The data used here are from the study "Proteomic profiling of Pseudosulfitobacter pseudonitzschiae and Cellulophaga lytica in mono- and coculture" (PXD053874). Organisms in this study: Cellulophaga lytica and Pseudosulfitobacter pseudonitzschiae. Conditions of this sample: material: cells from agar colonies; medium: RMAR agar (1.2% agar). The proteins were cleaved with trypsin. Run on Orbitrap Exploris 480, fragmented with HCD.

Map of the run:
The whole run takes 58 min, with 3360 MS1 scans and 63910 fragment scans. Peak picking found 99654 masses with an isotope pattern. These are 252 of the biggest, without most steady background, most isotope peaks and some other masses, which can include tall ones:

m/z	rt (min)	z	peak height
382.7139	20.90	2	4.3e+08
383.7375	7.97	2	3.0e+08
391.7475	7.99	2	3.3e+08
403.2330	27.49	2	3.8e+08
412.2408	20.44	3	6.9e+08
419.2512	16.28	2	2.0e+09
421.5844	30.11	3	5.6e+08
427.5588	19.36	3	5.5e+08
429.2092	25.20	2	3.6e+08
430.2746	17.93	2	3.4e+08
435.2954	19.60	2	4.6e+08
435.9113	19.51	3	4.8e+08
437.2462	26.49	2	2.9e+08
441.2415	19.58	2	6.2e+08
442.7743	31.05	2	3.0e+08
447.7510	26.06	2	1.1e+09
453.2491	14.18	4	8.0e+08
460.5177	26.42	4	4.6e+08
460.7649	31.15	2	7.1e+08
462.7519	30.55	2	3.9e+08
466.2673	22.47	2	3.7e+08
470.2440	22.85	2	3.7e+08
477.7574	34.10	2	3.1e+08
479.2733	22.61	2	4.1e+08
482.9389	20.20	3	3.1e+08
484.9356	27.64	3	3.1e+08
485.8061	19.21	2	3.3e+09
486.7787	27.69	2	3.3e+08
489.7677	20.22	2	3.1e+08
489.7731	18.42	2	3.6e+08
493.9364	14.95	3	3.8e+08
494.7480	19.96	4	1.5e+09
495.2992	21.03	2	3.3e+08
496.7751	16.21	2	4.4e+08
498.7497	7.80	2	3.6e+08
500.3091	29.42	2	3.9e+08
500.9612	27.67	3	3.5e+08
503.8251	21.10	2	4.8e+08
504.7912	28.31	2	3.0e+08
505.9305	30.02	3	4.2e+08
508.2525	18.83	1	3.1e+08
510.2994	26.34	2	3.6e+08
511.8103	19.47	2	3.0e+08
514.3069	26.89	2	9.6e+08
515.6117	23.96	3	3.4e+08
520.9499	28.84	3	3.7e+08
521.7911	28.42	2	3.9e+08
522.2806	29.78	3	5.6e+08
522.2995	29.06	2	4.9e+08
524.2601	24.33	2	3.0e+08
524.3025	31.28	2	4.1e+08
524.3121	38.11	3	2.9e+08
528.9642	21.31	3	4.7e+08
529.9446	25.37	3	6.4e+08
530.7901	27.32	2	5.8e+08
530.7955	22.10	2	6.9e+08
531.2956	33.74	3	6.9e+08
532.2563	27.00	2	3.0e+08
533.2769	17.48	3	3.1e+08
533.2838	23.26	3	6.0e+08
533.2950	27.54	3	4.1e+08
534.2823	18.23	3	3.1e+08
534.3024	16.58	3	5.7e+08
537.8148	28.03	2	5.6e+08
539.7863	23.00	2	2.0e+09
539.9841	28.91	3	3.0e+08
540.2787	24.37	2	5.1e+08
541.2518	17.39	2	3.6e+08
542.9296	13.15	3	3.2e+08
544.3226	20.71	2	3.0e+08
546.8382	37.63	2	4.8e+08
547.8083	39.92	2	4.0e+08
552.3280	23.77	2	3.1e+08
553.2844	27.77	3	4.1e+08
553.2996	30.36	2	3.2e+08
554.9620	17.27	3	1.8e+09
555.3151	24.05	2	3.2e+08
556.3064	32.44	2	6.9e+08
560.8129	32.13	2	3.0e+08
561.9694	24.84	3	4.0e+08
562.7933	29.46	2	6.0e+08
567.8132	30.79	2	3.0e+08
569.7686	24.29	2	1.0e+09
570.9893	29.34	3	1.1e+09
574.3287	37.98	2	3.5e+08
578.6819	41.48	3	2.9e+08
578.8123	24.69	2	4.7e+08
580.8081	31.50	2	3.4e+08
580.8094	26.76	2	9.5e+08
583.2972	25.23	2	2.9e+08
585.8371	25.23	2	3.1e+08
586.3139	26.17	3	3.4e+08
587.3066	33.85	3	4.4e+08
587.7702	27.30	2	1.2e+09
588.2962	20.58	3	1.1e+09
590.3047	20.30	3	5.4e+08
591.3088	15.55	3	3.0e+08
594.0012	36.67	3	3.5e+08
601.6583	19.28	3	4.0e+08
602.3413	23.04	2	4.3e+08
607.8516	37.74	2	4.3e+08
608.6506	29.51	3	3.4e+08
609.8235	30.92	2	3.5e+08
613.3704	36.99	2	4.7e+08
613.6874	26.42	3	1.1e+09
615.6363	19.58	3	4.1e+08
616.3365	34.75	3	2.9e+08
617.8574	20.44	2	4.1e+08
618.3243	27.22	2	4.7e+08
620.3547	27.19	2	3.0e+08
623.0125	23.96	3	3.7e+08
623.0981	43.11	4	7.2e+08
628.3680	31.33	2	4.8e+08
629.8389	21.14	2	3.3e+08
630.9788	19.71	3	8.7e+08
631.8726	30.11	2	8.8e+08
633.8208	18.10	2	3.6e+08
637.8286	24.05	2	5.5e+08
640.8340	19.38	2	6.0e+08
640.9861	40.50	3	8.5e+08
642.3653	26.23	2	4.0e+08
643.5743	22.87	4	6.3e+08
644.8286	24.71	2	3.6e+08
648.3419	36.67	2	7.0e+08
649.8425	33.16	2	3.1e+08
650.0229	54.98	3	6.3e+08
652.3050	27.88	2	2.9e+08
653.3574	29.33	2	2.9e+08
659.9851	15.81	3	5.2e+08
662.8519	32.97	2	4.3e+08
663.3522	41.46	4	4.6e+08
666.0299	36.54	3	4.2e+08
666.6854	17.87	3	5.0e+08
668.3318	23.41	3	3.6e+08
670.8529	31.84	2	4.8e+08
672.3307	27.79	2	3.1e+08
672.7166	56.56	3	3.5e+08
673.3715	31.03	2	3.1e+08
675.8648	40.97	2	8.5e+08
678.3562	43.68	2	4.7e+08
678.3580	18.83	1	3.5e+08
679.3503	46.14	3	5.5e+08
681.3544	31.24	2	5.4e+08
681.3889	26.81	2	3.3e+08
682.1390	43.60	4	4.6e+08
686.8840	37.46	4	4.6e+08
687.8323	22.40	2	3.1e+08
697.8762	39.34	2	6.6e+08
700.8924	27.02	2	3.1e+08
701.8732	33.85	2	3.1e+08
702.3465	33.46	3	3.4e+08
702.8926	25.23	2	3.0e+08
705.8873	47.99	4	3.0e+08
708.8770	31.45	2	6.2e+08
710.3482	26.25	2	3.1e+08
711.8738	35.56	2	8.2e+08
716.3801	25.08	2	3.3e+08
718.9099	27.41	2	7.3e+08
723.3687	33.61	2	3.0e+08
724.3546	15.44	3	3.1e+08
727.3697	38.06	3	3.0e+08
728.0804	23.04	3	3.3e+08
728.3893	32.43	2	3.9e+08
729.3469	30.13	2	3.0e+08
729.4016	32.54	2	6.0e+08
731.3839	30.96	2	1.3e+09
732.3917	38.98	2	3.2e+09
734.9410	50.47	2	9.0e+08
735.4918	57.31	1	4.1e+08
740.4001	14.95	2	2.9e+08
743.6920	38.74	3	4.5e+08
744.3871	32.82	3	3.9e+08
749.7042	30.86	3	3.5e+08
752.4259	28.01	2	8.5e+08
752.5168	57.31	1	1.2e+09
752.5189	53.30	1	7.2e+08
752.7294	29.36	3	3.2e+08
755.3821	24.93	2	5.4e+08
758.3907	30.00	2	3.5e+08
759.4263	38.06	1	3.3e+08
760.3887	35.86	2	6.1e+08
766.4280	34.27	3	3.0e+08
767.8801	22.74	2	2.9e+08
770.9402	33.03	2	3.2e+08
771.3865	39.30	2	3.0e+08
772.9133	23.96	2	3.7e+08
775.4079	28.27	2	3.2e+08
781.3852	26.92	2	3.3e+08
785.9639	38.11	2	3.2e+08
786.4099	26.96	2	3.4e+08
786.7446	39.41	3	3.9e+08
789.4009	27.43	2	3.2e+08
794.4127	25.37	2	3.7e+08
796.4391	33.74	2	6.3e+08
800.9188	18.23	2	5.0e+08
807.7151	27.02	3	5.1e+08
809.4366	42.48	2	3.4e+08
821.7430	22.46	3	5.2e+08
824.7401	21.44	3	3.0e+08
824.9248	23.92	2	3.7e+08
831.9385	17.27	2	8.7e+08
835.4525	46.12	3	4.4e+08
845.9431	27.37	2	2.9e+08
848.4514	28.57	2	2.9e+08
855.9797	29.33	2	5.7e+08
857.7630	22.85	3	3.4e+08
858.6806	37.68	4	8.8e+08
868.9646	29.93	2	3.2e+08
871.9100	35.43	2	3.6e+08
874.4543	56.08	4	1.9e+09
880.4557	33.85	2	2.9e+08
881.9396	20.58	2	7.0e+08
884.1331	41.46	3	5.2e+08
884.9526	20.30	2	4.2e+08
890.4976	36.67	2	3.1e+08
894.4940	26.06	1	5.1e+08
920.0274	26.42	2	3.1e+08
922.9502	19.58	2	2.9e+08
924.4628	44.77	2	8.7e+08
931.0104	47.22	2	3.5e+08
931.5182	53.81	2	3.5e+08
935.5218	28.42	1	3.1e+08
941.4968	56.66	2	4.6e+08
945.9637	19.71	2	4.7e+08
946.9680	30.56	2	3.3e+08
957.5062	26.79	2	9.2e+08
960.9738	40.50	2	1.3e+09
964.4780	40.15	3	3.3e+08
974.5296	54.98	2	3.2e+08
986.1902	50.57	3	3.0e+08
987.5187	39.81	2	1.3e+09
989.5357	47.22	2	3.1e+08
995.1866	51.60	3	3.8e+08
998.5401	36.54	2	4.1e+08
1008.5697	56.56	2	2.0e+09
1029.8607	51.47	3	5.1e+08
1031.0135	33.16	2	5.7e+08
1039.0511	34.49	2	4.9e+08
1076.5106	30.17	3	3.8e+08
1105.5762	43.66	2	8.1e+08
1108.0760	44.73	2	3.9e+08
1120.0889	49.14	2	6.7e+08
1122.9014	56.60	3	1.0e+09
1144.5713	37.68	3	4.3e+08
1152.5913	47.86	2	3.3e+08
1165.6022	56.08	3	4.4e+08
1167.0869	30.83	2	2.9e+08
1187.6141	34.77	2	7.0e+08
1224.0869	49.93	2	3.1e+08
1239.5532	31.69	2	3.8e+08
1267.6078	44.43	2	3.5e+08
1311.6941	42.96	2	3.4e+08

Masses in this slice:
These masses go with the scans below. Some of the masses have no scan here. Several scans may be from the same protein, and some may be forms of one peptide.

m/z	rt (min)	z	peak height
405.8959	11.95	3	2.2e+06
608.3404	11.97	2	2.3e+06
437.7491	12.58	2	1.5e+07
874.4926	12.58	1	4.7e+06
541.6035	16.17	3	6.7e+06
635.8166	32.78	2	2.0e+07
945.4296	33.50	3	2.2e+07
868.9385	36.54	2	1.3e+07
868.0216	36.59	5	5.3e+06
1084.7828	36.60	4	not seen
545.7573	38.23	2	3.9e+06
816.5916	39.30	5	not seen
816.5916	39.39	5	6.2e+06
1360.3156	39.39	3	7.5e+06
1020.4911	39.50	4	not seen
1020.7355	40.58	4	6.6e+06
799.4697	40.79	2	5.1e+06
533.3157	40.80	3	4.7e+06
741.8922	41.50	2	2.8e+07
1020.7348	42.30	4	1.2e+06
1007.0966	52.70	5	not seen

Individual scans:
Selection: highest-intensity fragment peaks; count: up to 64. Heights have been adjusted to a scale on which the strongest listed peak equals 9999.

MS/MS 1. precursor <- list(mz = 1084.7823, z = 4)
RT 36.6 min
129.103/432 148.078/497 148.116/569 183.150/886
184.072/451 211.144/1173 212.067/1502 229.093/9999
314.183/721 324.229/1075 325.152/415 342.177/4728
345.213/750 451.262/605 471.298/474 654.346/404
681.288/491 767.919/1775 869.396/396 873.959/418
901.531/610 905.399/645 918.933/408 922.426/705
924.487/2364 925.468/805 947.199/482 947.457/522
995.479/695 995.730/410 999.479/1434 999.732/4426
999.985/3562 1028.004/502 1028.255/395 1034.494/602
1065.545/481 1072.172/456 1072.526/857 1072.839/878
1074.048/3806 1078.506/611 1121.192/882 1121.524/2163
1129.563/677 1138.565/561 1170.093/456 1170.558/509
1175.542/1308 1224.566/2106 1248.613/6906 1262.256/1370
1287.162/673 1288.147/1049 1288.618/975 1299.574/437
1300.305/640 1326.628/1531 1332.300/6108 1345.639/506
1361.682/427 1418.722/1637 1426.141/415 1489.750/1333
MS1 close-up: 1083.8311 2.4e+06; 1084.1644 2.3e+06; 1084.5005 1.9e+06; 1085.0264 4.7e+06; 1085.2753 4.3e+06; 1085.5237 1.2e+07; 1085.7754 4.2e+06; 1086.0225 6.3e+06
Explained peaks: y7 901.531, y7^2 451.262, y12^2 767.919, y14^2 +PD 873.959, y15^2 +T 924.487, y18^2 +PSD 1074.048, y21^2 +YHQ 1288.147, y22^2 +D 1345.639, y27^3 1072.172, y28^3 +F 1121.192, y29^3 +Y 1175.542, y30^3 +F 1224.566, y31^3 +I 1262.256, y33^3 +PI 1332.300, y33^4 999.479, b2 +NN 229.093, b3 +I 342.177, y18-NH3^2 1065.545, y19-NH3^2 1129.563, b2-NH3 212.067, b3-NH3 325.152, a3 314.183, internal IP-CO 183.150, internal IP 211.144, internal IPI 324.229, internal PIIF 471.298, y33^4 isotope 999.732, y33^4 2nd isotope 999.985, y28^3 isotope 1121.524
Sequence: NNIPIIFYFNGTHDDYHQPSDTPDKINYDLLENRTR
Confidence: good
Source protein: Peptidase M28 (Celly_3141, F0RE03)
Probably co-isolated: STTNNYAGIPDEFAQLETAK (2+), giving b6 681.288, b9 922.426, y11 1248.613, y13 1418.722, y14 1489.750

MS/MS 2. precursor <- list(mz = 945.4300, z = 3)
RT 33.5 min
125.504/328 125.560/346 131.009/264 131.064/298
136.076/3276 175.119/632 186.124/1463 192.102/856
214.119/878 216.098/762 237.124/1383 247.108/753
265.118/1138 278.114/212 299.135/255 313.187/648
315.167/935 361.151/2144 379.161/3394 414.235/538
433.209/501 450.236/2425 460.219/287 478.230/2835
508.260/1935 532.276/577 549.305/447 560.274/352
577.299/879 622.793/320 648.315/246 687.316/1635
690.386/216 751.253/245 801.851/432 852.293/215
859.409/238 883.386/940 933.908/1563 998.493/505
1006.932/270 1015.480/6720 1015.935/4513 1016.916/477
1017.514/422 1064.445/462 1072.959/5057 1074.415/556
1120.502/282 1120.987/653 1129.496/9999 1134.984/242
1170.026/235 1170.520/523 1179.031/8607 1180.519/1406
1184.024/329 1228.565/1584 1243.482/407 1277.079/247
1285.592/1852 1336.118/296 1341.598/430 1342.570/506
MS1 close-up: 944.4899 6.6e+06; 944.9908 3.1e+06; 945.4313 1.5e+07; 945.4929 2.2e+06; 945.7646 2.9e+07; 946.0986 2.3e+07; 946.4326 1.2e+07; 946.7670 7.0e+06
Explained peaks: y1 +R 175.119, y4 +FYY 648.315, y7^2 +PNR 508.260, y9^2 +ND 622.793, y10^2 +E 687.316, y12^2 +ND 801.851, y13^2 +Y 883.386, y14^2 +T 933.908, y16^2 +DY 1072.959, y17^2 +L 1129.496, y18^2 +V 1179.031, y19^2 +V 1228.565, y20^2 +N 1285.592, y21^2 +T 1336.118, b2 +YT 265.118, b3 +N 379.161, b4 +V 478.230, b5 +V 577.299, b6 +L 690.386, y7-NH3 998.493, y15-NH3^2 1006.932, y16-NH3^2 1064.445, y17-NH3^2 1120.987, y18-H2O^2 1170.026, y18-NH3^2 1170.520, y20-NH3^2 1277.079, b2-H2O 247.108, b3-H2O 361.151, b4-H2O 460.219, b5-NH3 560.274, a2 237.124, a4 450.236, a5 549.305, internal NV-CO 186.124, internal NV 214.119, internal TN 216.098, internal YN 278.114, internal NVV 313.187, internal TNV 315.167, internal TNVV 414.235, Imm-Y 136.076
Sequence: YTNVVLDYTYNDENDPNRFYYR
Confidence: firm
Source protein: Peptidase M28 (Celly_3141, F0RE03)

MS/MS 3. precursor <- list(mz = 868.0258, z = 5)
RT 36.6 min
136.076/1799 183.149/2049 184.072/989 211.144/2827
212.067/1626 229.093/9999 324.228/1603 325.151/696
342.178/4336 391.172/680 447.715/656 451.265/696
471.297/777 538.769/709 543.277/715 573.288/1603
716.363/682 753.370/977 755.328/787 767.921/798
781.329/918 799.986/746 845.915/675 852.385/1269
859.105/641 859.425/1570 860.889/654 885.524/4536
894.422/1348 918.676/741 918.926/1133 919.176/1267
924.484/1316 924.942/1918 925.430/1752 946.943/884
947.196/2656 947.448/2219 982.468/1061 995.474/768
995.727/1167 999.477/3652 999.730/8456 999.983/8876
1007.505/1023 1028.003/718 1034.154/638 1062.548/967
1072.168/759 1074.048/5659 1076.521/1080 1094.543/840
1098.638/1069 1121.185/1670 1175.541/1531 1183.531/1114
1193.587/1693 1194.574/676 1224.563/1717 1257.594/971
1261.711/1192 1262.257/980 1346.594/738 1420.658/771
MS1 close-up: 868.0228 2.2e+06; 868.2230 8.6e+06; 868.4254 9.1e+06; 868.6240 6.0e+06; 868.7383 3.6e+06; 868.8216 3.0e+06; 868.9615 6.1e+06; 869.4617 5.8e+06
Same neutral mass as scan 1, at another charge and at about the same time. Shared peaks include scan 1's y12^2, y15^2, y18^2, y27^3, y28^3, y29^3, y30^3 and y31^3.
Explained peaks: y7^2 451.265, y12^2 767.921, y15^2 +TPD 924.484, y18^2 +PSD 1074.048, y18^3 716.363, y26^3 1034.154, y27^3 +N 1072.168, y28^3 +F 1121.185, y29^3 +Y 1175.541, y30^3 +F 1224.563, y31^3 +I 1262.257, b2 +NN 229.093, b3 +I 342.178, b2-NH3 212.067, b3-NH3 325.151, internal IPI 324.228, internal PIIF 471.297, Imm-Y 136.076
Sequence: NNIPIIFYFNGTHDDYHQPSDTPDKINYDLLENRTR
Confidence: good
Source protein: Peptidase M28 (Celly_3141, F0RE03)
Probably co-isolated: SIENVMFQTLPEEAK (2+), giving b5 543.277, y5 573.288, y9 1062.548, y10 1193.587

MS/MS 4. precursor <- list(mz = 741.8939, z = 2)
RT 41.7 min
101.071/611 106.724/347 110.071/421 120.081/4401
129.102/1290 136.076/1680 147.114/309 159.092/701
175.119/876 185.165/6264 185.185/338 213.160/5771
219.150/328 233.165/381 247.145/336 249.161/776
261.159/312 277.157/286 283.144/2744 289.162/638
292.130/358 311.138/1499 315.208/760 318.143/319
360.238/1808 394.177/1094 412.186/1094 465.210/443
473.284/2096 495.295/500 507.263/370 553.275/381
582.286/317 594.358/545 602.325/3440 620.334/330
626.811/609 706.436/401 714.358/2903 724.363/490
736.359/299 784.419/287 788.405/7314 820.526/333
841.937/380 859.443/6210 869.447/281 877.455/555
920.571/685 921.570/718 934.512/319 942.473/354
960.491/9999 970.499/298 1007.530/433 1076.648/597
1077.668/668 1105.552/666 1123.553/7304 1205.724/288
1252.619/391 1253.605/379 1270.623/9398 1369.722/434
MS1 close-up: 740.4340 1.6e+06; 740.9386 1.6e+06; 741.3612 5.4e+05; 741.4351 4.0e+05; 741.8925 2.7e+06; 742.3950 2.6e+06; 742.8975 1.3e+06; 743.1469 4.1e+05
Explained peaks: y1 +R 175.119, y2 +N 289.162, y4 +IA 473.284, y5 +E 602.325, y6 +W 788.405, y7 +A 859.443, y8 +T 960.491, y9 +Y 1123.553, y10 +F 1270.623, b2 +LV 213.160, y8-H2O 942.473, y9-H2O^2 553.275, y10-H2O 1252.619, y10-NH3 1253.605, y10-H2O^2 626.811, a2 185.165, internal VF-CO 219.150, internal VF 247.145, internal FY-CO 283.144, internal FY 311.138, internal FYT-H2O 394.177, internal FYT 412.186, Imm-F 120.081, Imm-Y 136.076, Imm-W 159.092
Sequence: LVFYTAWEIANR
Confidence: firm
Source protein: Peptidase M28 (Celly_3141, F0RE03)

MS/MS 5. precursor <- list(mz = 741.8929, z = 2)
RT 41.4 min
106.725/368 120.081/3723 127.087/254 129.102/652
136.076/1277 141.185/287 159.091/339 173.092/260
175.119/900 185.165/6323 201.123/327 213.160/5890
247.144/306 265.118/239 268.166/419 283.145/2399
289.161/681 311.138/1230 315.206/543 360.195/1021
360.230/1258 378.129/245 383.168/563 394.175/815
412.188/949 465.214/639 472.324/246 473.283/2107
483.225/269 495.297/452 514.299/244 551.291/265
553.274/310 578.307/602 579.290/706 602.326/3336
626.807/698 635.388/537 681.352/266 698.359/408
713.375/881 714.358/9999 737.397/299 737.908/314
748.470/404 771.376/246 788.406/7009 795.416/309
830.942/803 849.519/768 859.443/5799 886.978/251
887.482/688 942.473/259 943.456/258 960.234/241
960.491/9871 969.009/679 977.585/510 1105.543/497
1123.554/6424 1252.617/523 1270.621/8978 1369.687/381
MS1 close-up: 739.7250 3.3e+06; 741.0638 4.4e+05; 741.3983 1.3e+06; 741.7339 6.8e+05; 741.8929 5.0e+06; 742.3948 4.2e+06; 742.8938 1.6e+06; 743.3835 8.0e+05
Same precursor as scan 4 and at about the same time. The peaks in common include that scan's y2, y4, y5, y6, y7, y8, y9 and y10.
Explained peaks: y1 +R 175.119, y2 +N 289.161, y4 +IA 473.283, y5 +E 602.326, y6 +W 788.406, y7 +A 859.443, y8 +T 960.491, y9 +Y 1123.554, y10 +F 1270.621, y11 +V 1369.687, b2 +LV 213.160, b3 +F 360.230, y6-NH3 771.376, y8-H2O 942.473, y8-NH3 943.456, y9-H2O 1105.543, y9-H2O^2 553.274, y10-H2O 1252.617, y10-H2O^2 626.807, a2 185.165, internal TA 173.092, internal VF 247.144, internal YT 265.118, internal FY-CO 283.145, internal FY 311.138, internal FYT-H2O 394.175, internal FYT 412.188, internal FYTA 483.225, Imm-F 120.081, Imm-Y 136.076, Imm-W 159.091
Sequence: LVFYTAWEIANR
Confidence: firm
Source protein: Peptidase M28 (Celly_3141, F0RE03)

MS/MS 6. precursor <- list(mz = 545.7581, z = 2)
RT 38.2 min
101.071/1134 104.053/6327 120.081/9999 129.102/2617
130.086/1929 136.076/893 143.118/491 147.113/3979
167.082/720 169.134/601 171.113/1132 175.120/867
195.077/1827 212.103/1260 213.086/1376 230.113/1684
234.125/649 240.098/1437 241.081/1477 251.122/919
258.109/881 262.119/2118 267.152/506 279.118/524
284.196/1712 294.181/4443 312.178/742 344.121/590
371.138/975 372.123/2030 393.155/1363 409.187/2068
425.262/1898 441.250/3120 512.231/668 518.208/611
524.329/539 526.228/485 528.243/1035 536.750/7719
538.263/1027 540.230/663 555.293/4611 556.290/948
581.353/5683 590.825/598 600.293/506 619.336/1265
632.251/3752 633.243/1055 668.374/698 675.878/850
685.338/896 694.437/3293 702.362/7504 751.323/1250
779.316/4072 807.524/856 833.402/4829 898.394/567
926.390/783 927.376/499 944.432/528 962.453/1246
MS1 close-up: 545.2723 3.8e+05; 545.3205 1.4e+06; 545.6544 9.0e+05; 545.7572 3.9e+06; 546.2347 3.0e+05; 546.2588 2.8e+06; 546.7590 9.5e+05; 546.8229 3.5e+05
Explained peaks: y1 +K 147.113, y2 +F 294.181, y3 +F 441.250, y4 +N 555.293, y5 +F 702.362, y6 +M 833.402, y7 +E 962.453, b2 +QE 258.109, y1-H2O 129.102, y1-NH3 130.086, y4-NH3 538.263, y5-NH3 685.338, y7-H2O 944.432, b2-H2O 240.098, b2-NH3 241.081, b3-H2O 371.138, b3-NH3 372.123, b4-H2O 518.208, b5-H2O 632.251, b6-H2O 779.316, b7-H2O 926.390, b7-NH3 927.376, a1 101.071, a2 230.113, precursor-H2O^2 536.750, internal FN-CO 234.125, internal MF-CO 251.122, internal FN 262.119, internal MF 279.118, internal FNF 409.187, internal MFNF 540.230, Imm-M 104.053, Imm-F 120.081
Sequence: QEMFNFFK
Confidence: firm
Source protein: Putative transcriptional regulatory protein NadR (Celly_1010, F0RE77)
Probably co-isolated: LGILGGGGDSLIGVLHR (3+), giving b2 171.113, y1 175.120, b3 284.196, y2 312.178, y3 425.262, y4 524.329, y5 581.353, y6 694.437, y7 807.524

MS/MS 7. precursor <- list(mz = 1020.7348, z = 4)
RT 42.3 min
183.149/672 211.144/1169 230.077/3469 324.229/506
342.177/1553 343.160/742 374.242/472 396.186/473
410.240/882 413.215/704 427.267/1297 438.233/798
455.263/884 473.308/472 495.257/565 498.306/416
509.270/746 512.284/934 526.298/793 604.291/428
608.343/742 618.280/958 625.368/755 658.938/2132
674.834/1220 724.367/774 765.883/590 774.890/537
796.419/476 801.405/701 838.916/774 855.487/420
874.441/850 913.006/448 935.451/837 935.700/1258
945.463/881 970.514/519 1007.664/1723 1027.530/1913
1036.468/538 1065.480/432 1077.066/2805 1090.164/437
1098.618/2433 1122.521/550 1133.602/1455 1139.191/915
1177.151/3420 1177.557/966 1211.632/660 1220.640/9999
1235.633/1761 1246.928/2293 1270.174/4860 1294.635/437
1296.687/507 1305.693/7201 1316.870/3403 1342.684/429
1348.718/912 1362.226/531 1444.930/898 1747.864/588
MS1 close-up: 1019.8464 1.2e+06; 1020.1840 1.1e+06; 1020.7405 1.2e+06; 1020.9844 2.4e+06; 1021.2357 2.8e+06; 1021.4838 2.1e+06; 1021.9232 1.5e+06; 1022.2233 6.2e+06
Explained peaks: none made
Sequence: none found

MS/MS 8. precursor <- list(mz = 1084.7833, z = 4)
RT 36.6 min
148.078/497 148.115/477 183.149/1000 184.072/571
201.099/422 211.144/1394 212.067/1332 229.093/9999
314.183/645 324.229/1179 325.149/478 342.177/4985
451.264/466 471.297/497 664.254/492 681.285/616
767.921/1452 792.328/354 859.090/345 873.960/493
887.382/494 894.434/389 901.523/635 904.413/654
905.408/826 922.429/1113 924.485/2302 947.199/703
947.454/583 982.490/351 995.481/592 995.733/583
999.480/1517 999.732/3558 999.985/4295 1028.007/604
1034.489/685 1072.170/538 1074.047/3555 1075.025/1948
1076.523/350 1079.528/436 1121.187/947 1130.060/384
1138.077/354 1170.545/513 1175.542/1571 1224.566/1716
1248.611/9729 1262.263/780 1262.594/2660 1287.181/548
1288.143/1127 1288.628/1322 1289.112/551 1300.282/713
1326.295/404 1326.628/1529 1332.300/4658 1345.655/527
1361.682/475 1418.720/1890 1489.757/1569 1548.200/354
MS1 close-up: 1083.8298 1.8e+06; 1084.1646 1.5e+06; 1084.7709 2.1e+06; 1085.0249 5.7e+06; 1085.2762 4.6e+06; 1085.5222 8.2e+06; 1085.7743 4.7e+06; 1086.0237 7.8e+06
Same precursor as scan 1 and at about the same time. Recurring here: that scan's y22^2, y27^3, y28^3, y29^3, y30^3, y31^3, y33^3 and y33^4.
Explained peaks: y7 901.523, y7^2 451.264, y12^2 767.921, y14^2 +PD 873.960, y15^2 +T 924.485, y18^2 +PSD 1074.047, y19^2 +Q 1138.077, y21^2 +YH 1288.143, y21^3 859.090, y22^2 +D 1345.655, y27^3 1072.170, y28^3 +F 1121.187, y29^3 +Y 1175.542, y30^3 +F 1224.566, y31^3 +I 1262.263, y33^3 +PI 1332.300, y33^4 999.480, b2 +NN 229.093, b3 +I 342.177, b2-NH3 212.067, b3-NH3 325.149, a2 201.099, a3 314.183, internal IP-CO 183.149, internal IP 211.144, internal IPI 324.229, internal PIIF 471.297, y33^4 isotope 999.732, y33^4 2nd isotope 999.985, y31^3 isotope 1262.594
Sequence: NNIPIIFYFNGTHDDYHQPSDTPDKINYDLLENRTR
Confidence: good
Source protein: Peptidase M28 (Celly_3141, F0RE03)
Probably co-isolated: STTNNYAGIPDEFAQLETAK (2+), giving b6 681.285, b9 922.429, y11 1248.611, y13 1418.720, y14 1489.757

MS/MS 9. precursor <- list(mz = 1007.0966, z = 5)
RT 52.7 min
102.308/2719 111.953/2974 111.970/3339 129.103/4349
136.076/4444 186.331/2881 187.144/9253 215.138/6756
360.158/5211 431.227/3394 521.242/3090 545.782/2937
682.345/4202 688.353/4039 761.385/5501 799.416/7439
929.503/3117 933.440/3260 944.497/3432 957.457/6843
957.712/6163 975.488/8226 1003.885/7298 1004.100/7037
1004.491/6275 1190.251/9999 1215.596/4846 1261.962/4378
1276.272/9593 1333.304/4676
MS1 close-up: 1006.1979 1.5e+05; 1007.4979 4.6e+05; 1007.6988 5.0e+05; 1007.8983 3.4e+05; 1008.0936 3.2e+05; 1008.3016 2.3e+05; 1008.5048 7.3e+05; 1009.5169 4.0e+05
Explained peaks: none made
Sequence: none found

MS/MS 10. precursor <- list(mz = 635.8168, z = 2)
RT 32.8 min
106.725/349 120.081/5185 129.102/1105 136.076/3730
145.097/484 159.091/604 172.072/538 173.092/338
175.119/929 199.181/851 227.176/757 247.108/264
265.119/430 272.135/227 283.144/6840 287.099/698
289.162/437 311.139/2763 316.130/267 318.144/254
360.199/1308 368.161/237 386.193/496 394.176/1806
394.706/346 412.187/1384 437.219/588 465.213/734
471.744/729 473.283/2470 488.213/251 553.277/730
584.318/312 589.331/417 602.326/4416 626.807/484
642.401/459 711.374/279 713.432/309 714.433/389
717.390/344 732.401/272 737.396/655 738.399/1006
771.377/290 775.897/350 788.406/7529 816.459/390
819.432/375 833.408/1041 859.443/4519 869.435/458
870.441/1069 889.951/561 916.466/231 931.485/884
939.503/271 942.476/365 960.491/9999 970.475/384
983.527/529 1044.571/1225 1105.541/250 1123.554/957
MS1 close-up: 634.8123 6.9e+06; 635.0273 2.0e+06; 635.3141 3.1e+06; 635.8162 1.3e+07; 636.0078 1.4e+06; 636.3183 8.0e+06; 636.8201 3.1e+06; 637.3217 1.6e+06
Relative to scan 5, this peptide measures about 212.15 Da lighter. Recurring here: scan 5's y1, y2, y4, y5, y6, y7, y8 and y9.
Explained peaks: y1 +R 175.119, y2 +N 289.162, y3 +A 360.199, y4 +I 473.283, y5 +E 602.326, y6 +W 788.406, y6^2 394.706, y7 +A 859.443, y8 +T 960.491, y9 +Y 1123.554, b2 +FY 311.139, b3 +T 412.187, y2-NH3 272.135, y5-H2O 584.318, y6-NH3 771.377, y6-NH3^2 386.193, y8-H2O 942.476, y8-H2O^2 471.744, y9-H2O 1105.541, y9-H2O^2 553.277, b3-H2O 394.176, b4-H2O 465.213, a2 283.144, precursor-H2O^2 626.807, internal TA-CO 145.097, internal TA 173.092, internal YT-H2O 247.108, internal YT 265.119, internal WE 316.130, internal TAWE 488.213, Imm-F 120.081, Imm-Y 136.076, Imm-W 159.091
Sequence: FYTAWEIANR
Confidence: firm
Source protein: Peptidase M28 (Celly_3141, F0RE03)

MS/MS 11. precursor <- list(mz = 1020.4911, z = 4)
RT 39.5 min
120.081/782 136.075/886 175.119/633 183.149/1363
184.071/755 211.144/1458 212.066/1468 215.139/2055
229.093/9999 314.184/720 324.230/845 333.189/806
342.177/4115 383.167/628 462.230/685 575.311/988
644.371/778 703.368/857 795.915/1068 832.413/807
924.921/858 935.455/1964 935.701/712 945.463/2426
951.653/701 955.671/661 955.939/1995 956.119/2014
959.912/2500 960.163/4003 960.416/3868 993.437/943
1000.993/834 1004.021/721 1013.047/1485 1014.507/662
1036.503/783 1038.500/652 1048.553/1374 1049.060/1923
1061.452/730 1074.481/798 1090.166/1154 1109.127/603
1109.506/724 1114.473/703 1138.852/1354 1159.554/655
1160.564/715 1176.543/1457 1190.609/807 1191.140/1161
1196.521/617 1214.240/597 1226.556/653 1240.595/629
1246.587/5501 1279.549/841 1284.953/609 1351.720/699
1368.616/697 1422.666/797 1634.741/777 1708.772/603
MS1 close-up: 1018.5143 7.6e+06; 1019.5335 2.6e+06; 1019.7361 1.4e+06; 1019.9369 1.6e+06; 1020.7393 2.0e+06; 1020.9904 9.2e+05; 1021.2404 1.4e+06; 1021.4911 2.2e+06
Against scan 3, the neutral mass is about 257.16 Da lighter. The peaks in common include scan 3's b2 and b3. Moved by the same mass, divided by the ion's charge: scan 3's y15^2 to 795.915 (y13^2 here), y18^2 to 945.463 (y16^2 here), y30^3 to 1138.852 (y28^3 here), y31^3 to 1176.543 (y29^3 here).
Explained peaks: y1 +R 175.119, y5 644.371, y8 +NYD 1036.503, y13^2 795.915, y16^2 +PSD 945.463, y19^2 +YHQ 1159.554, y28^3 1138.852, y29^3 +I 1176.543, y30^3 +I 1214.240, y31^3 +P 1246.587, b2 +NN 229.093, b3 +I 342.177, b2-NH3 212.066, a3 314.184, internal IPI 324.230, Imm-F 120.081, Imm-Y 136.075
Sequence: NNIPIIFYFNGTHDDYHQPSDTPDKINYDLLENR
Confidence: good
Source protein: Peptidase M28 (Celly_3141, F0RE03)

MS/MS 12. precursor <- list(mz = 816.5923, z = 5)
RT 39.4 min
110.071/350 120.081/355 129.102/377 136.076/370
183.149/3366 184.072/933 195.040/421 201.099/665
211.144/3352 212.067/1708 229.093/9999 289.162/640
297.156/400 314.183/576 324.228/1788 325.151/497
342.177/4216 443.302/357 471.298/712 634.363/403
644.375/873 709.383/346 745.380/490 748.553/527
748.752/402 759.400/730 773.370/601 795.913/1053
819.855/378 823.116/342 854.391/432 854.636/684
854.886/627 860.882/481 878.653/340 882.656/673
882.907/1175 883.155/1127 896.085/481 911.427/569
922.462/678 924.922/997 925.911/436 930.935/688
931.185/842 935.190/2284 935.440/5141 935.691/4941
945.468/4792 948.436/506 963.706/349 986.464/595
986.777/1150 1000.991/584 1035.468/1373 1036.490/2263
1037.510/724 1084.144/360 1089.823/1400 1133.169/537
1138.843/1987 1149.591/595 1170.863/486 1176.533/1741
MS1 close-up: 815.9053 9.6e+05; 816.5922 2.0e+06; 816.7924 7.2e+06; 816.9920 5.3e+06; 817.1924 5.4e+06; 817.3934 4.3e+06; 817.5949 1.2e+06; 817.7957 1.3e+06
The same neutral mass as scan 11, at another charge and at about the same time. Shared peaks include scan 11's b2, b3, y5, y8, y13^2, y16^2, y28^3 and y29^3.
Explained peaks: y2 +NR 289.162, y5 +LLE 644.375, y6 +D 759.400, y7 +Y 922.462, y8 +N 1036.490, y9 +I 1149.591, y12^2 +PDK 745.380, y13^2 +T 795.913, y16^2 +PSD 945.468, y19^3 +YHQ 773.370, y24^3 948.436, y25^3 +N 986.464, y26^3 +F 1035.468, y27^3 +Y 1089.823, y28^3 +F 1138.843, y29^3 +I 1176.533, b2 +NN 229.093, b3 +I 342.177, y17-NH3^2 1000.991, b2-NH3 212.067, b3-NH3 325.151, a2 201.099, a3 314.183, internal IP-CO 183.149, internal IP 211.144, internal IPI 324.228, internal PIIF 471.298, internal PIIFY 634.363, Imm-H 110.071, Imm-F 120.081, Imm-Y 136.076
Sequence: NNIPIIFYFNGTHDDYHQPSDTPDKINYDLLENR
Confidence: firm
Source protein: Peptidase M28 (Celly_3141, F0RE03)

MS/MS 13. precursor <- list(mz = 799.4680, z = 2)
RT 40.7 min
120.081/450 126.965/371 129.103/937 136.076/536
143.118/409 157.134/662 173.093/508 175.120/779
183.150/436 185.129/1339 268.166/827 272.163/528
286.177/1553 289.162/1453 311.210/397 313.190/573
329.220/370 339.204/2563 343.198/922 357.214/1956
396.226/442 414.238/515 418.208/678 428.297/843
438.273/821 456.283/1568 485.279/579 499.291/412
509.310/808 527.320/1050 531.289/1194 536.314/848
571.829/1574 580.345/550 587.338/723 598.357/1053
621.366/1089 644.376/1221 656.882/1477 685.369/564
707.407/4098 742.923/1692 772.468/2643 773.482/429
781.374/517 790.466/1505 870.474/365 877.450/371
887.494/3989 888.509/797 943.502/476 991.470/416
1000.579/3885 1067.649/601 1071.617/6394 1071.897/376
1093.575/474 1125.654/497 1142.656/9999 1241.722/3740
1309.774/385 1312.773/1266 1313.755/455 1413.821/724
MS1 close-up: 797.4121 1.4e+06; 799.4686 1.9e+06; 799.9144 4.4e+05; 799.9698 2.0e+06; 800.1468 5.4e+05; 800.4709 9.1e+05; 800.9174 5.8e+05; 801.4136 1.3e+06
Explained peaks: y1 +R 175.120, y2 +N 289.162, y3 +E 418.208, y4 +L 531.289, y5 +I 644.376, y6 +K 772.468, y7 +D 887.494, y8 +I 1000.579, y9 +A 1071.617, y9^2 536.314, y10 +A 1142.656, y10^2 571.829, y11 +V 1241.722, y11^2 621.366, y12 +A 1312.773, y12^2 656.882, y13 +T 1413.821, y13^2 707.407, y14^2 +A 742.923, b2 +LA 185.129, b3 +T 286.177, b4 +A 357.214, b5 +V 456.283, b6 +A 527.320, b7 +A 598.357, b11 1067.649, b13 +LE 1309.774, y7-NH3 870.474, b3-H2O 268.166, b4-H2O 339.204, b5-H2O 438.273, b6-H2O 509.310, b7-H2O 580.345, a2 157.134, a4 329.220, precursor-H2O^2 790.466, internal AT 173.093, internal TAV 272.163, internal ATAV 343.198
Sequence: LATAVAAIDKILENR
Confidence: firm
Source protein: Putative transcriptional regulatory protein NadR (Celly_1010, F0RE77)

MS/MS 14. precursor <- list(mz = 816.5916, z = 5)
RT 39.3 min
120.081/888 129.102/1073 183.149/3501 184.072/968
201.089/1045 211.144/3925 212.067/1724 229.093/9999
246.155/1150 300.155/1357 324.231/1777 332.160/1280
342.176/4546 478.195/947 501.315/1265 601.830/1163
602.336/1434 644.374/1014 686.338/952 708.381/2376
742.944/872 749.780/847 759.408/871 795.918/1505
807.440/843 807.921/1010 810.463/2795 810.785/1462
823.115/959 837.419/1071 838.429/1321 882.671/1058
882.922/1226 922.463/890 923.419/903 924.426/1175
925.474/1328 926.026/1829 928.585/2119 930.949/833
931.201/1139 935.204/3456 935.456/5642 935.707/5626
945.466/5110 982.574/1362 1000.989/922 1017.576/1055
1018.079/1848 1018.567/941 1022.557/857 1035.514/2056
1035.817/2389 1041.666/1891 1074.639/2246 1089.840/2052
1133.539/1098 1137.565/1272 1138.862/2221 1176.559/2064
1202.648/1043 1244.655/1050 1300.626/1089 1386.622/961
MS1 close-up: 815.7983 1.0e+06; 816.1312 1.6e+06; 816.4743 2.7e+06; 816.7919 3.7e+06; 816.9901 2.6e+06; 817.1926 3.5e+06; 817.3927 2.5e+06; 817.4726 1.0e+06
Same precursor as scan 12 and at about the same time. Recurring here: scan 12's b3, y5, y6, y7, y13^2, y16^2, y27^3 and y28^3.
Explained peaks: y5 644.374, y6 +D 759.408, y7 +Y 922.463, y13^2 795.918, y16^2 +PSD 945.466, y27^3 1089.840, y28^3 +F 1138.862, y29^3 +I 1176.559, b2 +NN 229.093, b3 +I 342.176, y3-NH3^2 201.089, y17-NH3^2 1000.989, b2-NH3 212.067, internal IPI 324.231, Imm-F 120.081
Sequence: NNIPIIFYFNGTHDDYHQPSDTPDKINYDLLENR
Confidence: good
Source protein: Peptidase M28 (Celly_3141, F0RE03)
Probably co-isolated: FSQDLIDLQALIKK (2+), giving b4 478.195, y8 928.585, y9 1041.666, b11 1244.655

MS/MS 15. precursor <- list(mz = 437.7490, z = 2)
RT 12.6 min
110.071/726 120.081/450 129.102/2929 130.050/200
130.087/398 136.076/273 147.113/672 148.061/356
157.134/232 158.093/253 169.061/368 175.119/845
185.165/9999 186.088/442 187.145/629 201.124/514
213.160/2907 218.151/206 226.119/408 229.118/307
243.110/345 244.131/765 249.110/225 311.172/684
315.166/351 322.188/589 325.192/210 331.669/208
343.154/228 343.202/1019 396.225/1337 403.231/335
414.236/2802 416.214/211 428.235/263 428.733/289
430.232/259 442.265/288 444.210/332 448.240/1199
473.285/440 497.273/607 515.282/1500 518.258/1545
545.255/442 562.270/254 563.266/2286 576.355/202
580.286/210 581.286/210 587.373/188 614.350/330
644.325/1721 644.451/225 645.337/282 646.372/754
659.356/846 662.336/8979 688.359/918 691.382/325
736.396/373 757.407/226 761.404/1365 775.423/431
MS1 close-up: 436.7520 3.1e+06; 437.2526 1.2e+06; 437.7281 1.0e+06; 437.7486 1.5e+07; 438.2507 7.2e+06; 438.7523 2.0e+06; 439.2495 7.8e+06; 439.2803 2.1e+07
Explained peaks: y1 +E 148.061, y2 +T 249.110, y4 +KA 448.240, y5 +D 563.266, y6 +V 662.336, y6^2 331.669, y7 +V 761.404, b2 +LV 213.160, y1-H2O 130.050, y4-H2O 430.232, y5-H2O 545.255, y6-H2O 644.325, a2 185.165, internal DK 244.131, internal DKA 315.166, internal VDKA 414.236, internal DKAT 416.214, internal VVDK 442.265
Sequence: LVVDKATE
Confidence: firm
Source protein: Peptidase M28 (Celly_3141, F0RE03)
Probably co-isolated: ANGIDVER (2+), giving y1 175.119, b2 186.088, b3 243.110, y3 403.231, y4 518.258, y6 688.359

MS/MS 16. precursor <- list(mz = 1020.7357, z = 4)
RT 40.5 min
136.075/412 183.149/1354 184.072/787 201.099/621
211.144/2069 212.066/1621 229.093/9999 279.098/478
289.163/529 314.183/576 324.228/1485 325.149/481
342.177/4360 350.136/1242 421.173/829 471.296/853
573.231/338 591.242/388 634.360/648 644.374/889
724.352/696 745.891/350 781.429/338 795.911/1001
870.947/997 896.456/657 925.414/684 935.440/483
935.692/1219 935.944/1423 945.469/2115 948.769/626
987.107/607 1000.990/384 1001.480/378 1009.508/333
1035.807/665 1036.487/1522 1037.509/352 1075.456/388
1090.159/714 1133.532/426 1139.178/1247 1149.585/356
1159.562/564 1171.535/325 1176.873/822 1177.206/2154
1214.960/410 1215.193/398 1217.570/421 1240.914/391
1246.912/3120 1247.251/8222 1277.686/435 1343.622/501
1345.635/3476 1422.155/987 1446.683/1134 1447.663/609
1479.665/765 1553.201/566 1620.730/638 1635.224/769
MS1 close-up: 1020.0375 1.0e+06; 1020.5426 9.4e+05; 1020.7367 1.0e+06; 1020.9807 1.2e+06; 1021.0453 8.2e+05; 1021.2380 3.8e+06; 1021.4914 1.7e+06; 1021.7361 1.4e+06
Compared with scan 11, the neutral mass is about 0.98 Da heavier. Recurring here: that scan's b2, b3, y5, y13^2, y16^2 and y19^2. Shifted by that mass, divided by the ion's charge: scan 11's y28^3 to 1139.178, y29^3 to 1176.873, y31^3 to 1246.912.
Explained peaks: y2 +NR 289.163, y5 +LLE 644.374, y9 1149.585, y10 +K 1277.686, y13^2 +TPD 795.911, y16^2 +PSD 945.469, y17^2 +Q 1009.508, y19^2 +YH 1159.562, y24^2 1422.155, y25^2 +N[+0.9840] 1479.665, y26^2 +F 1553.201, y26^3 1035.807, y27^3 +Y 1090.159, y28^3 +F 1139.178, y29^3 +I 1176.873, y31^3 +PI 1246.912, y31^4 935.440, b2 +NN 229.093, b3 +I 342.177, y17-NH3^2 1000.990, b2-NH3 212.066, b3-NH3 325.149, a2 201.099, a3 314.183, internal IP-CO 183.149, internal IP 211.144, internal DY 279.098, internal IPI 324.228, internal FN[+0.9840]GT 421.173, internal PIIF 471.296, internal PIIFY 634.360, internal PIIFYF 781.429, Imm-Y 136.075, y31^4 isotope 935.692, y31^4 2nd isotope 935.944, y29^3 isotope 1177.206, y31^3 isotope 1247.251
Sequence: NNIPIIFYFN[+0.9840]GTHDDYHQPSDTPDKINYDLLENR
Confidence: good
Source protein: Peptidase M28 (Celly_3141, F0RE03)

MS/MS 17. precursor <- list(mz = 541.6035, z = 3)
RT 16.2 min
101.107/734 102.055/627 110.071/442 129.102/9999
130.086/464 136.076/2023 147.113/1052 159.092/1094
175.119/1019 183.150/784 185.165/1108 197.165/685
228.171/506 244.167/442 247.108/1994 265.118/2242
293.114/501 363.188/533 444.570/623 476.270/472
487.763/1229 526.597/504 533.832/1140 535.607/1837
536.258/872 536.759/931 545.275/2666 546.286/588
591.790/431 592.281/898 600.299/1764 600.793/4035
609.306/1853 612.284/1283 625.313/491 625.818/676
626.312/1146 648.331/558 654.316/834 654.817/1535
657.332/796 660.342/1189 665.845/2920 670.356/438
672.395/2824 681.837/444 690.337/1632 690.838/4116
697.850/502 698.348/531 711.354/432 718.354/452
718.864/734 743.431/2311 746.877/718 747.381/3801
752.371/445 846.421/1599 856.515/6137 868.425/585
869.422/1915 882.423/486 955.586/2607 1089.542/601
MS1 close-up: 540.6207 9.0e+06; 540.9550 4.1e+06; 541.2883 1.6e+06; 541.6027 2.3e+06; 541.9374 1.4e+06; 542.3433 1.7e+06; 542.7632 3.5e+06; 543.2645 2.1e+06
Explained peaks: y1 +K 147.113, y5 660.342, y6 +W 846.421, y7^2 +K 487.763, y8 +D 1089.542, y8^2 545.275, y9^2 +Q 609.306, y10^2 +L 665.845, y11^2 +Y 747.381, b2 +EY 293.114, y1-H2O 129.102, y1-NH3 130.086, y8-NH3^2 536.759, y9-H2O^2 600.299, y9-NH3^2 600.793, y10-NH3^2 657.332, a1 102.055, a2 265.118, Imm-K 101.107, Imm-Y 136.076, Imm-W 159.092
Sequence: EYLQDKWNNERK
Confidence: firm
Source protein: Putative transcriptional regulatory protein NadR (Celly_1010, F0RE77)
Probably co-isolated: KVIAPVISEK (2+), giving b2 228.171, y3 363.188, y4 476.270, y6 672.395, y7 743.431, y8 856.515, y9 955.586

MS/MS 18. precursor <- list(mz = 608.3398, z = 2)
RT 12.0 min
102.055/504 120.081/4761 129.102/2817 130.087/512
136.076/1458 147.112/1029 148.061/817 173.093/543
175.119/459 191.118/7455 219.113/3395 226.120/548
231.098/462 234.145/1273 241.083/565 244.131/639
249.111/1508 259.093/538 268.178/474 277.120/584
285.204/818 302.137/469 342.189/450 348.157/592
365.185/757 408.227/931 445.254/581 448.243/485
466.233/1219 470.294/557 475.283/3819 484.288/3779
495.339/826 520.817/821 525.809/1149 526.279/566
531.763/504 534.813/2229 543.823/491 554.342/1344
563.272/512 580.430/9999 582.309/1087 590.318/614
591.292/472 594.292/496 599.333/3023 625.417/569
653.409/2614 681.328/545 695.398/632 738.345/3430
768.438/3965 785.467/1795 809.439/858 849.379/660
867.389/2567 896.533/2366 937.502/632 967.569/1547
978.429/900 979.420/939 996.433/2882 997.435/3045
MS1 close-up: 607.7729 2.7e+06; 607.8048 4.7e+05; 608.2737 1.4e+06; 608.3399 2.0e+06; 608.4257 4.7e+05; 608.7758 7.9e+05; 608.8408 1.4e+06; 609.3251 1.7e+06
Against scan 15, this peptide measures about 341.18 Da heavier. Shared peaks include scan 15's y1, y2, y4 and y5. Shifted by that mass: scan 15's b2 to 554.342 (b5 here).
Explained peaks: y1 +E 148.061, y2 +T 249.111, y4 +KA 448.243, y5 +D 563.272, b3 +ANR 342.189, b5 +LV 554.342, b6 +V 653.409, b7 +D 768.438, b8 +K 896.533, b9 +A 967.569, b9^2 484.288, b10^2 +T 534.813, y2-H2O 231.098, y3-H2O 302.137, b9-H2O^2 475.283, b10-H2O^2 525.809, a6 625.417, precursor-H2O^2 599.333, Imm-E 102.055
Sequence: ANRLVVDKATE
Confidence: firm
Source protein: Peptidase M28 (Celly_3141, F0RE03)
Probably co-isolated: AFEEGSQTMSK (2+), giving y1 147.112, b2 219.113, y2 234.145, b3 348.157, y3 365.185, y4 466.233, y5 594.292, y6 681.328, y7 738.345, y8 867.389, y9 996.433

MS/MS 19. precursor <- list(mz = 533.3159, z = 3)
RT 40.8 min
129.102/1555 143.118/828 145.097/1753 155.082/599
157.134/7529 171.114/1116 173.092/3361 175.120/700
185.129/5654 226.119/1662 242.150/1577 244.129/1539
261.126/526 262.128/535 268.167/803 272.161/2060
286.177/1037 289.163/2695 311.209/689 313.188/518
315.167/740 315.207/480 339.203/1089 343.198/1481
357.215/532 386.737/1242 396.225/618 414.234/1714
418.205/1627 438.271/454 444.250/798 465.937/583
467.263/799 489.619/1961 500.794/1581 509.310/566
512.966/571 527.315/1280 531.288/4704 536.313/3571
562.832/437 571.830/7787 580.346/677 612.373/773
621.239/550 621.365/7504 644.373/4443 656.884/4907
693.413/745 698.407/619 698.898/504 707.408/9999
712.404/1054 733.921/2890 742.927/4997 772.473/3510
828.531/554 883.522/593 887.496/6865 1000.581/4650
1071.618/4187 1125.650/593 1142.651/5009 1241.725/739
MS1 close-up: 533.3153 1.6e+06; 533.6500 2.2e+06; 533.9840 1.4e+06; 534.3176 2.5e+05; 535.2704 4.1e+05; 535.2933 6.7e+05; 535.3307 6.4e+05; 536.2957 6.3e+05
The same neutral mass as scan 13, at another charge and at about the same time. The peaks in common include that scan's y9^2, y10, y10^2, y11, y11^2, y12^2, y13^2 and y14^2.
Explained peaks: y1 +R 175.120, y2 +N 289.163, y3 +E 418.205, y4 +L 531.288, y5 +I 644.373, y6 +K 772.473, y6^2 386.737, y7 +D 887.496, y7^2 444.250, y8 +I 1000.581, y8^2 500.794, y9 +A 1071.618, y9^2 536.313, y10 +A 1142.651, y10^2 571.830, y11 +V 1241.725, y11^2 621.365, y12^2 +A 656.884, y13^2 +T 707.408, y14^2 +A 742.927, b2 +LA 185.129, b3 +T 286.177, b4 +A 357.215, b6 +VA 527.315, y10-H2O^2 562.832, y13-H2O^2 698.407, y13-NH3^2 698.898, y14-H2O^2 733.921, b3-H2O 268.167, b4-H2O 339.203, b5-H2O 438.271, b6-H2O 509.310, b7-H2O 580.346, a2 157.134, internal AV-CO 143.118, internal AT-CO 145.097, internal AT-H2O 155.082, internal AV 171.114, internal AT 173.092, internal AVA 242.150, internal DK 244.129, internal TAV 272.161, internal AVAA 313.188, internal ATAV 343.198
Sequence: LATAVAAIDKILENR
Confidence: firm
Source protein: Putative transcriptional regulatory protein NadR (Celly_1010, F0RE77)

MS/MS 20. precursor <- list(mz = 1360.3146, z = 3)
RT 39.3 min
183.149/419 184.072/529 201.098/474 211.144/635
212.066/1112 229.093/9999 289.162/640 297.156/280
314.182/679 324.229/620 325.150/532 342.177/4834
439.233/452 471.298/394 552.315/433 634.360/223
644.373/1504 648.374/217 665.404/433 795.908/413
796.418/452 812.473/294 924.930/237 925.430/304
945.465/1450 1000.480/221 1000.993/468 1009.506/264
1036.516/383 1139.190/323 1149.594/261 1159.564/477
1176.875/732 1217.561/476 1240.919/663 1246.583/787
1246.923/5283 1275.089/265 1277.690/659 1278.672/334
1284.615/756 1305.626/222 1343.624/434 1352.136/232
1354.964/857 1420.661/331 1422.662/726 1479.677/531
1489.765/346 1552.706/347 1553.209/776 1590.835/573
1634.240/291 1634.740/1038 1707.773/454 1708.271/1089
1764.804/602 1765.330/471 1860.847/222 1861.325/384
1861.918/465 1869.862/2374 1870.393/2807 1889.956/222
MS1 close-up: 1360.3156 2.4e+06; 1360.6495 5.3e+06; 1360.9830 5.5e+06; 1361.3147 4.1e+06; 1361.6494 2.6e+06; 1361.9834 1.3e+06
The same neutral mass as scan 14, in a different charge state and at about the same time. Recurring here: that scan's b2, b3, y5, y13^2 and y16^2.
Explained peaks: y2 +NR 289.162, y5 +LLE 644.373, y8 +NYD 1036.516, y9 +I 1149.594, y10 +K 1277.690, y12 +PD 1489.765, y13 +T 1590.835, y13^2 795.908, y16 +PSD 1889.956, y16^2 945.465, y17^2 +Q 1009.506, y19^2 +YH 1159.564, y26^2 1552.706, y27^2 +Y 1634.240, y28^2 +F 1707.773, b2 +NN 229.093, b3 +I 342.177, b4 +P 439.233, b5 +I 552.315, b6 +I 665.404, b7 +F 812.473, y17-H2O^2 1000.480, y17-NH3^2 1000.993, y31-NH3^2 1860.847, b2-NH3 212.066, b3-NH3 325.150, b6-NH3 648.374, a2 201.098, a3 314.182, internal IP-CO 183.149, internal IP 211.144, internal IPI 324.229, internal PIIF 471.298, internal PIIFY 634.360, y26^2 isotope 1553.209, y27^2 isotope 1634.740, y28^2 isotope 1708.271
Sequence: NNIPIIFYFNGTHDDYHQPSDTPDKINYDLLENR
Confidence: firm
Source protein: Peptidase M28 (Celly_3141, F0RE03)

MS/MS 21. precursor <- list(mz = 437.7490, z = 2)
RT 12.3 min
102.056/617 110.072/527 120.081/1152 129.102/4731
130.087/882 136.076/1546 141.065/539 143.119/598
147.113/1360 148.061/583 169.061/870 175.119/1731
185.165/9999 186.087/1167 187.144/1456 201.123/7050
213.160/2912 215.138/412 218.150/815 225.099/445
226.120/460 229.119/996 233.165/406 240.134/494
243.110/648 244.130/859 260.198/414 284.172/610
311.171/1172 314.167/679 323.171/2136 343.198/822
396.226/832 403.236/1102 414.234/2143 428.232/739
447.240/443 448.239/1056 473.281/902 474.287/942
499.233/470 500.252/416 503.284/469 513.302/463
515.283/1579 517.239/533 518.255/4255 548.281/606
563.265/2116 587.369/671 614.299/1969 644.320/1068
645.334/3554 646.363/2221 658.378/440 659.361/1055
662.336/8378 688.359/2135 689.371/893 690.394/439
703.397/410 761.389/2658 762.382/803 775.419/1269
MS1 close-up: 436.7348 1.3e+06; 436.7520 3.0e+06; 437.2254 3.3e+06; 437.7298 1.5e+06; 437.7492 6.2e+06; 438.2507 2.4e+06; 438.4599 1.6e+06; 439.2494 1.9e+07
The same precursor as scan 15 and at about the same time. The peaks in common include that scan's b2, y1, y4, y5, y6 and y7.
Explained peaks: y1 +E 148.061, y4 +KAT 448.239, y5 +D 563.265, y6 +V 662.336, y7 +V 761.389, b2 +LV 213.160, y6-H2O 644.320, a2 185.165, internal VDK 343.198, internal VDKA 414.234, Imm-E 102.056
Sequence: LVVDKATE
Confidence: good
Source protein: Peptidase M28 (Celly_3141, F0RE03)

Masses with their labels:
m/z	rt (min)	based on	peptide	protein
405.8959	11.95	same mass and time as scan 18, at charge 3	ANRLVVDKATE	Peptidase M28 (F0RE03)
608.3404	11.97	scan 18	ANRLVVDKATE	Peptidase M28 (F0RE03)
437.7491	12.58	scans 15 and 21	LVVDKATE	Peptidase M28 (F0RE03)
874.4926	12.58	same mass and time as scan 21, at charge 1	LVVDKATE	Peptidase M28 (F0RE03)
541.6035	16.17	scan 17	EYLQDKWNNERK	Putative transcriptional regulatory protein NadR (F0RE77)
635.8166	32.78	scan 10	FYTAWEIANR	Peptidase M28 (F0RE03)
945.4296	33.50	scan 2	YTNVVLDYTYNDENDPNRFYYR	Peptidase M28 (F0RE03)
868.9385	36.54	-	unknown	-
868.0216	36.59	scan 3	NNIPIIFYFNGTHDDYHQPSDTPDKINYDLLENRTR	Peptidase M28 (F0RE03)
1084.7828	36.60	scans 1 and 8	NNIPIIFYFNGTHDDYHQPSDTPDKINYDLLENRTR	Peptidase M28 (F0RE03)
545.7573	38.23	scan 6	QEMFNFFK	Putative transcriptional regulatory protein NadR (F0RE77)
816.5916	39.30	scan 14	NNIPIIFYFNGTHDDYHQPSDTPDKINYDLLENR	Peptidase M28 (F0RE03)
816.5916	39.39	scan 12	NNIPIIFYFNGTHDDYHQPSDTPDKINYDLLENR	Peptidase M28 (F0RE03)
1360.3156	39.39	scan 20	NNIPIIFYFNGTHDDYHQPSDTPDKINYDLLENR	Peptidase M28 (F0RE03)
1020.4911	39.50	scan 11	NNIPIIFYFNGTHDDYHQPSDTPDKINYDLLENR	Peptidase M28 (F0RE03)
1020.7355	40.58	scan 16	NNIPIIFYFN[+0.9840]GTHDDYHQPSDTPDKINYDLLENR	Peptidase M28 (F0RE03)
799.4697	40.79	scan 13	LATAVAAIDKILENR	Putative transcriptional regulatory protein NadR (F0RE77)
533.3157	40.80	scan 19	LATAVAAIDKILENR	Putative transcriptional regulatory protein NadR (F0RE77)
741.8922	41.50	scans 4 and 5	LVFYTAWEIANR	Peptidase M28 (F0RE03)
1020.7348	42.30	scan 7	unknown	-
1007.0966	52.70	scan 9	unknown	-

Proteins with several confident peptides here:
- Scans 1, 2, 3, 4, 5, 8, 10, 11, 12, 14, 15, 16, 18, 20 and 21: 7 peptides of Peptidase M28 (Celly_3141, F0RE03). These scans cover residues 432-453 and 462-520 of its 520 residues.
- Scans 6, 13, 17 and 19: 3 peptides of Putative transcriptional regulatory protein NadR (Celly_1010, F0RE77). These scans cover residues 47-58, 146-153 and 174-188 of its 188 residues.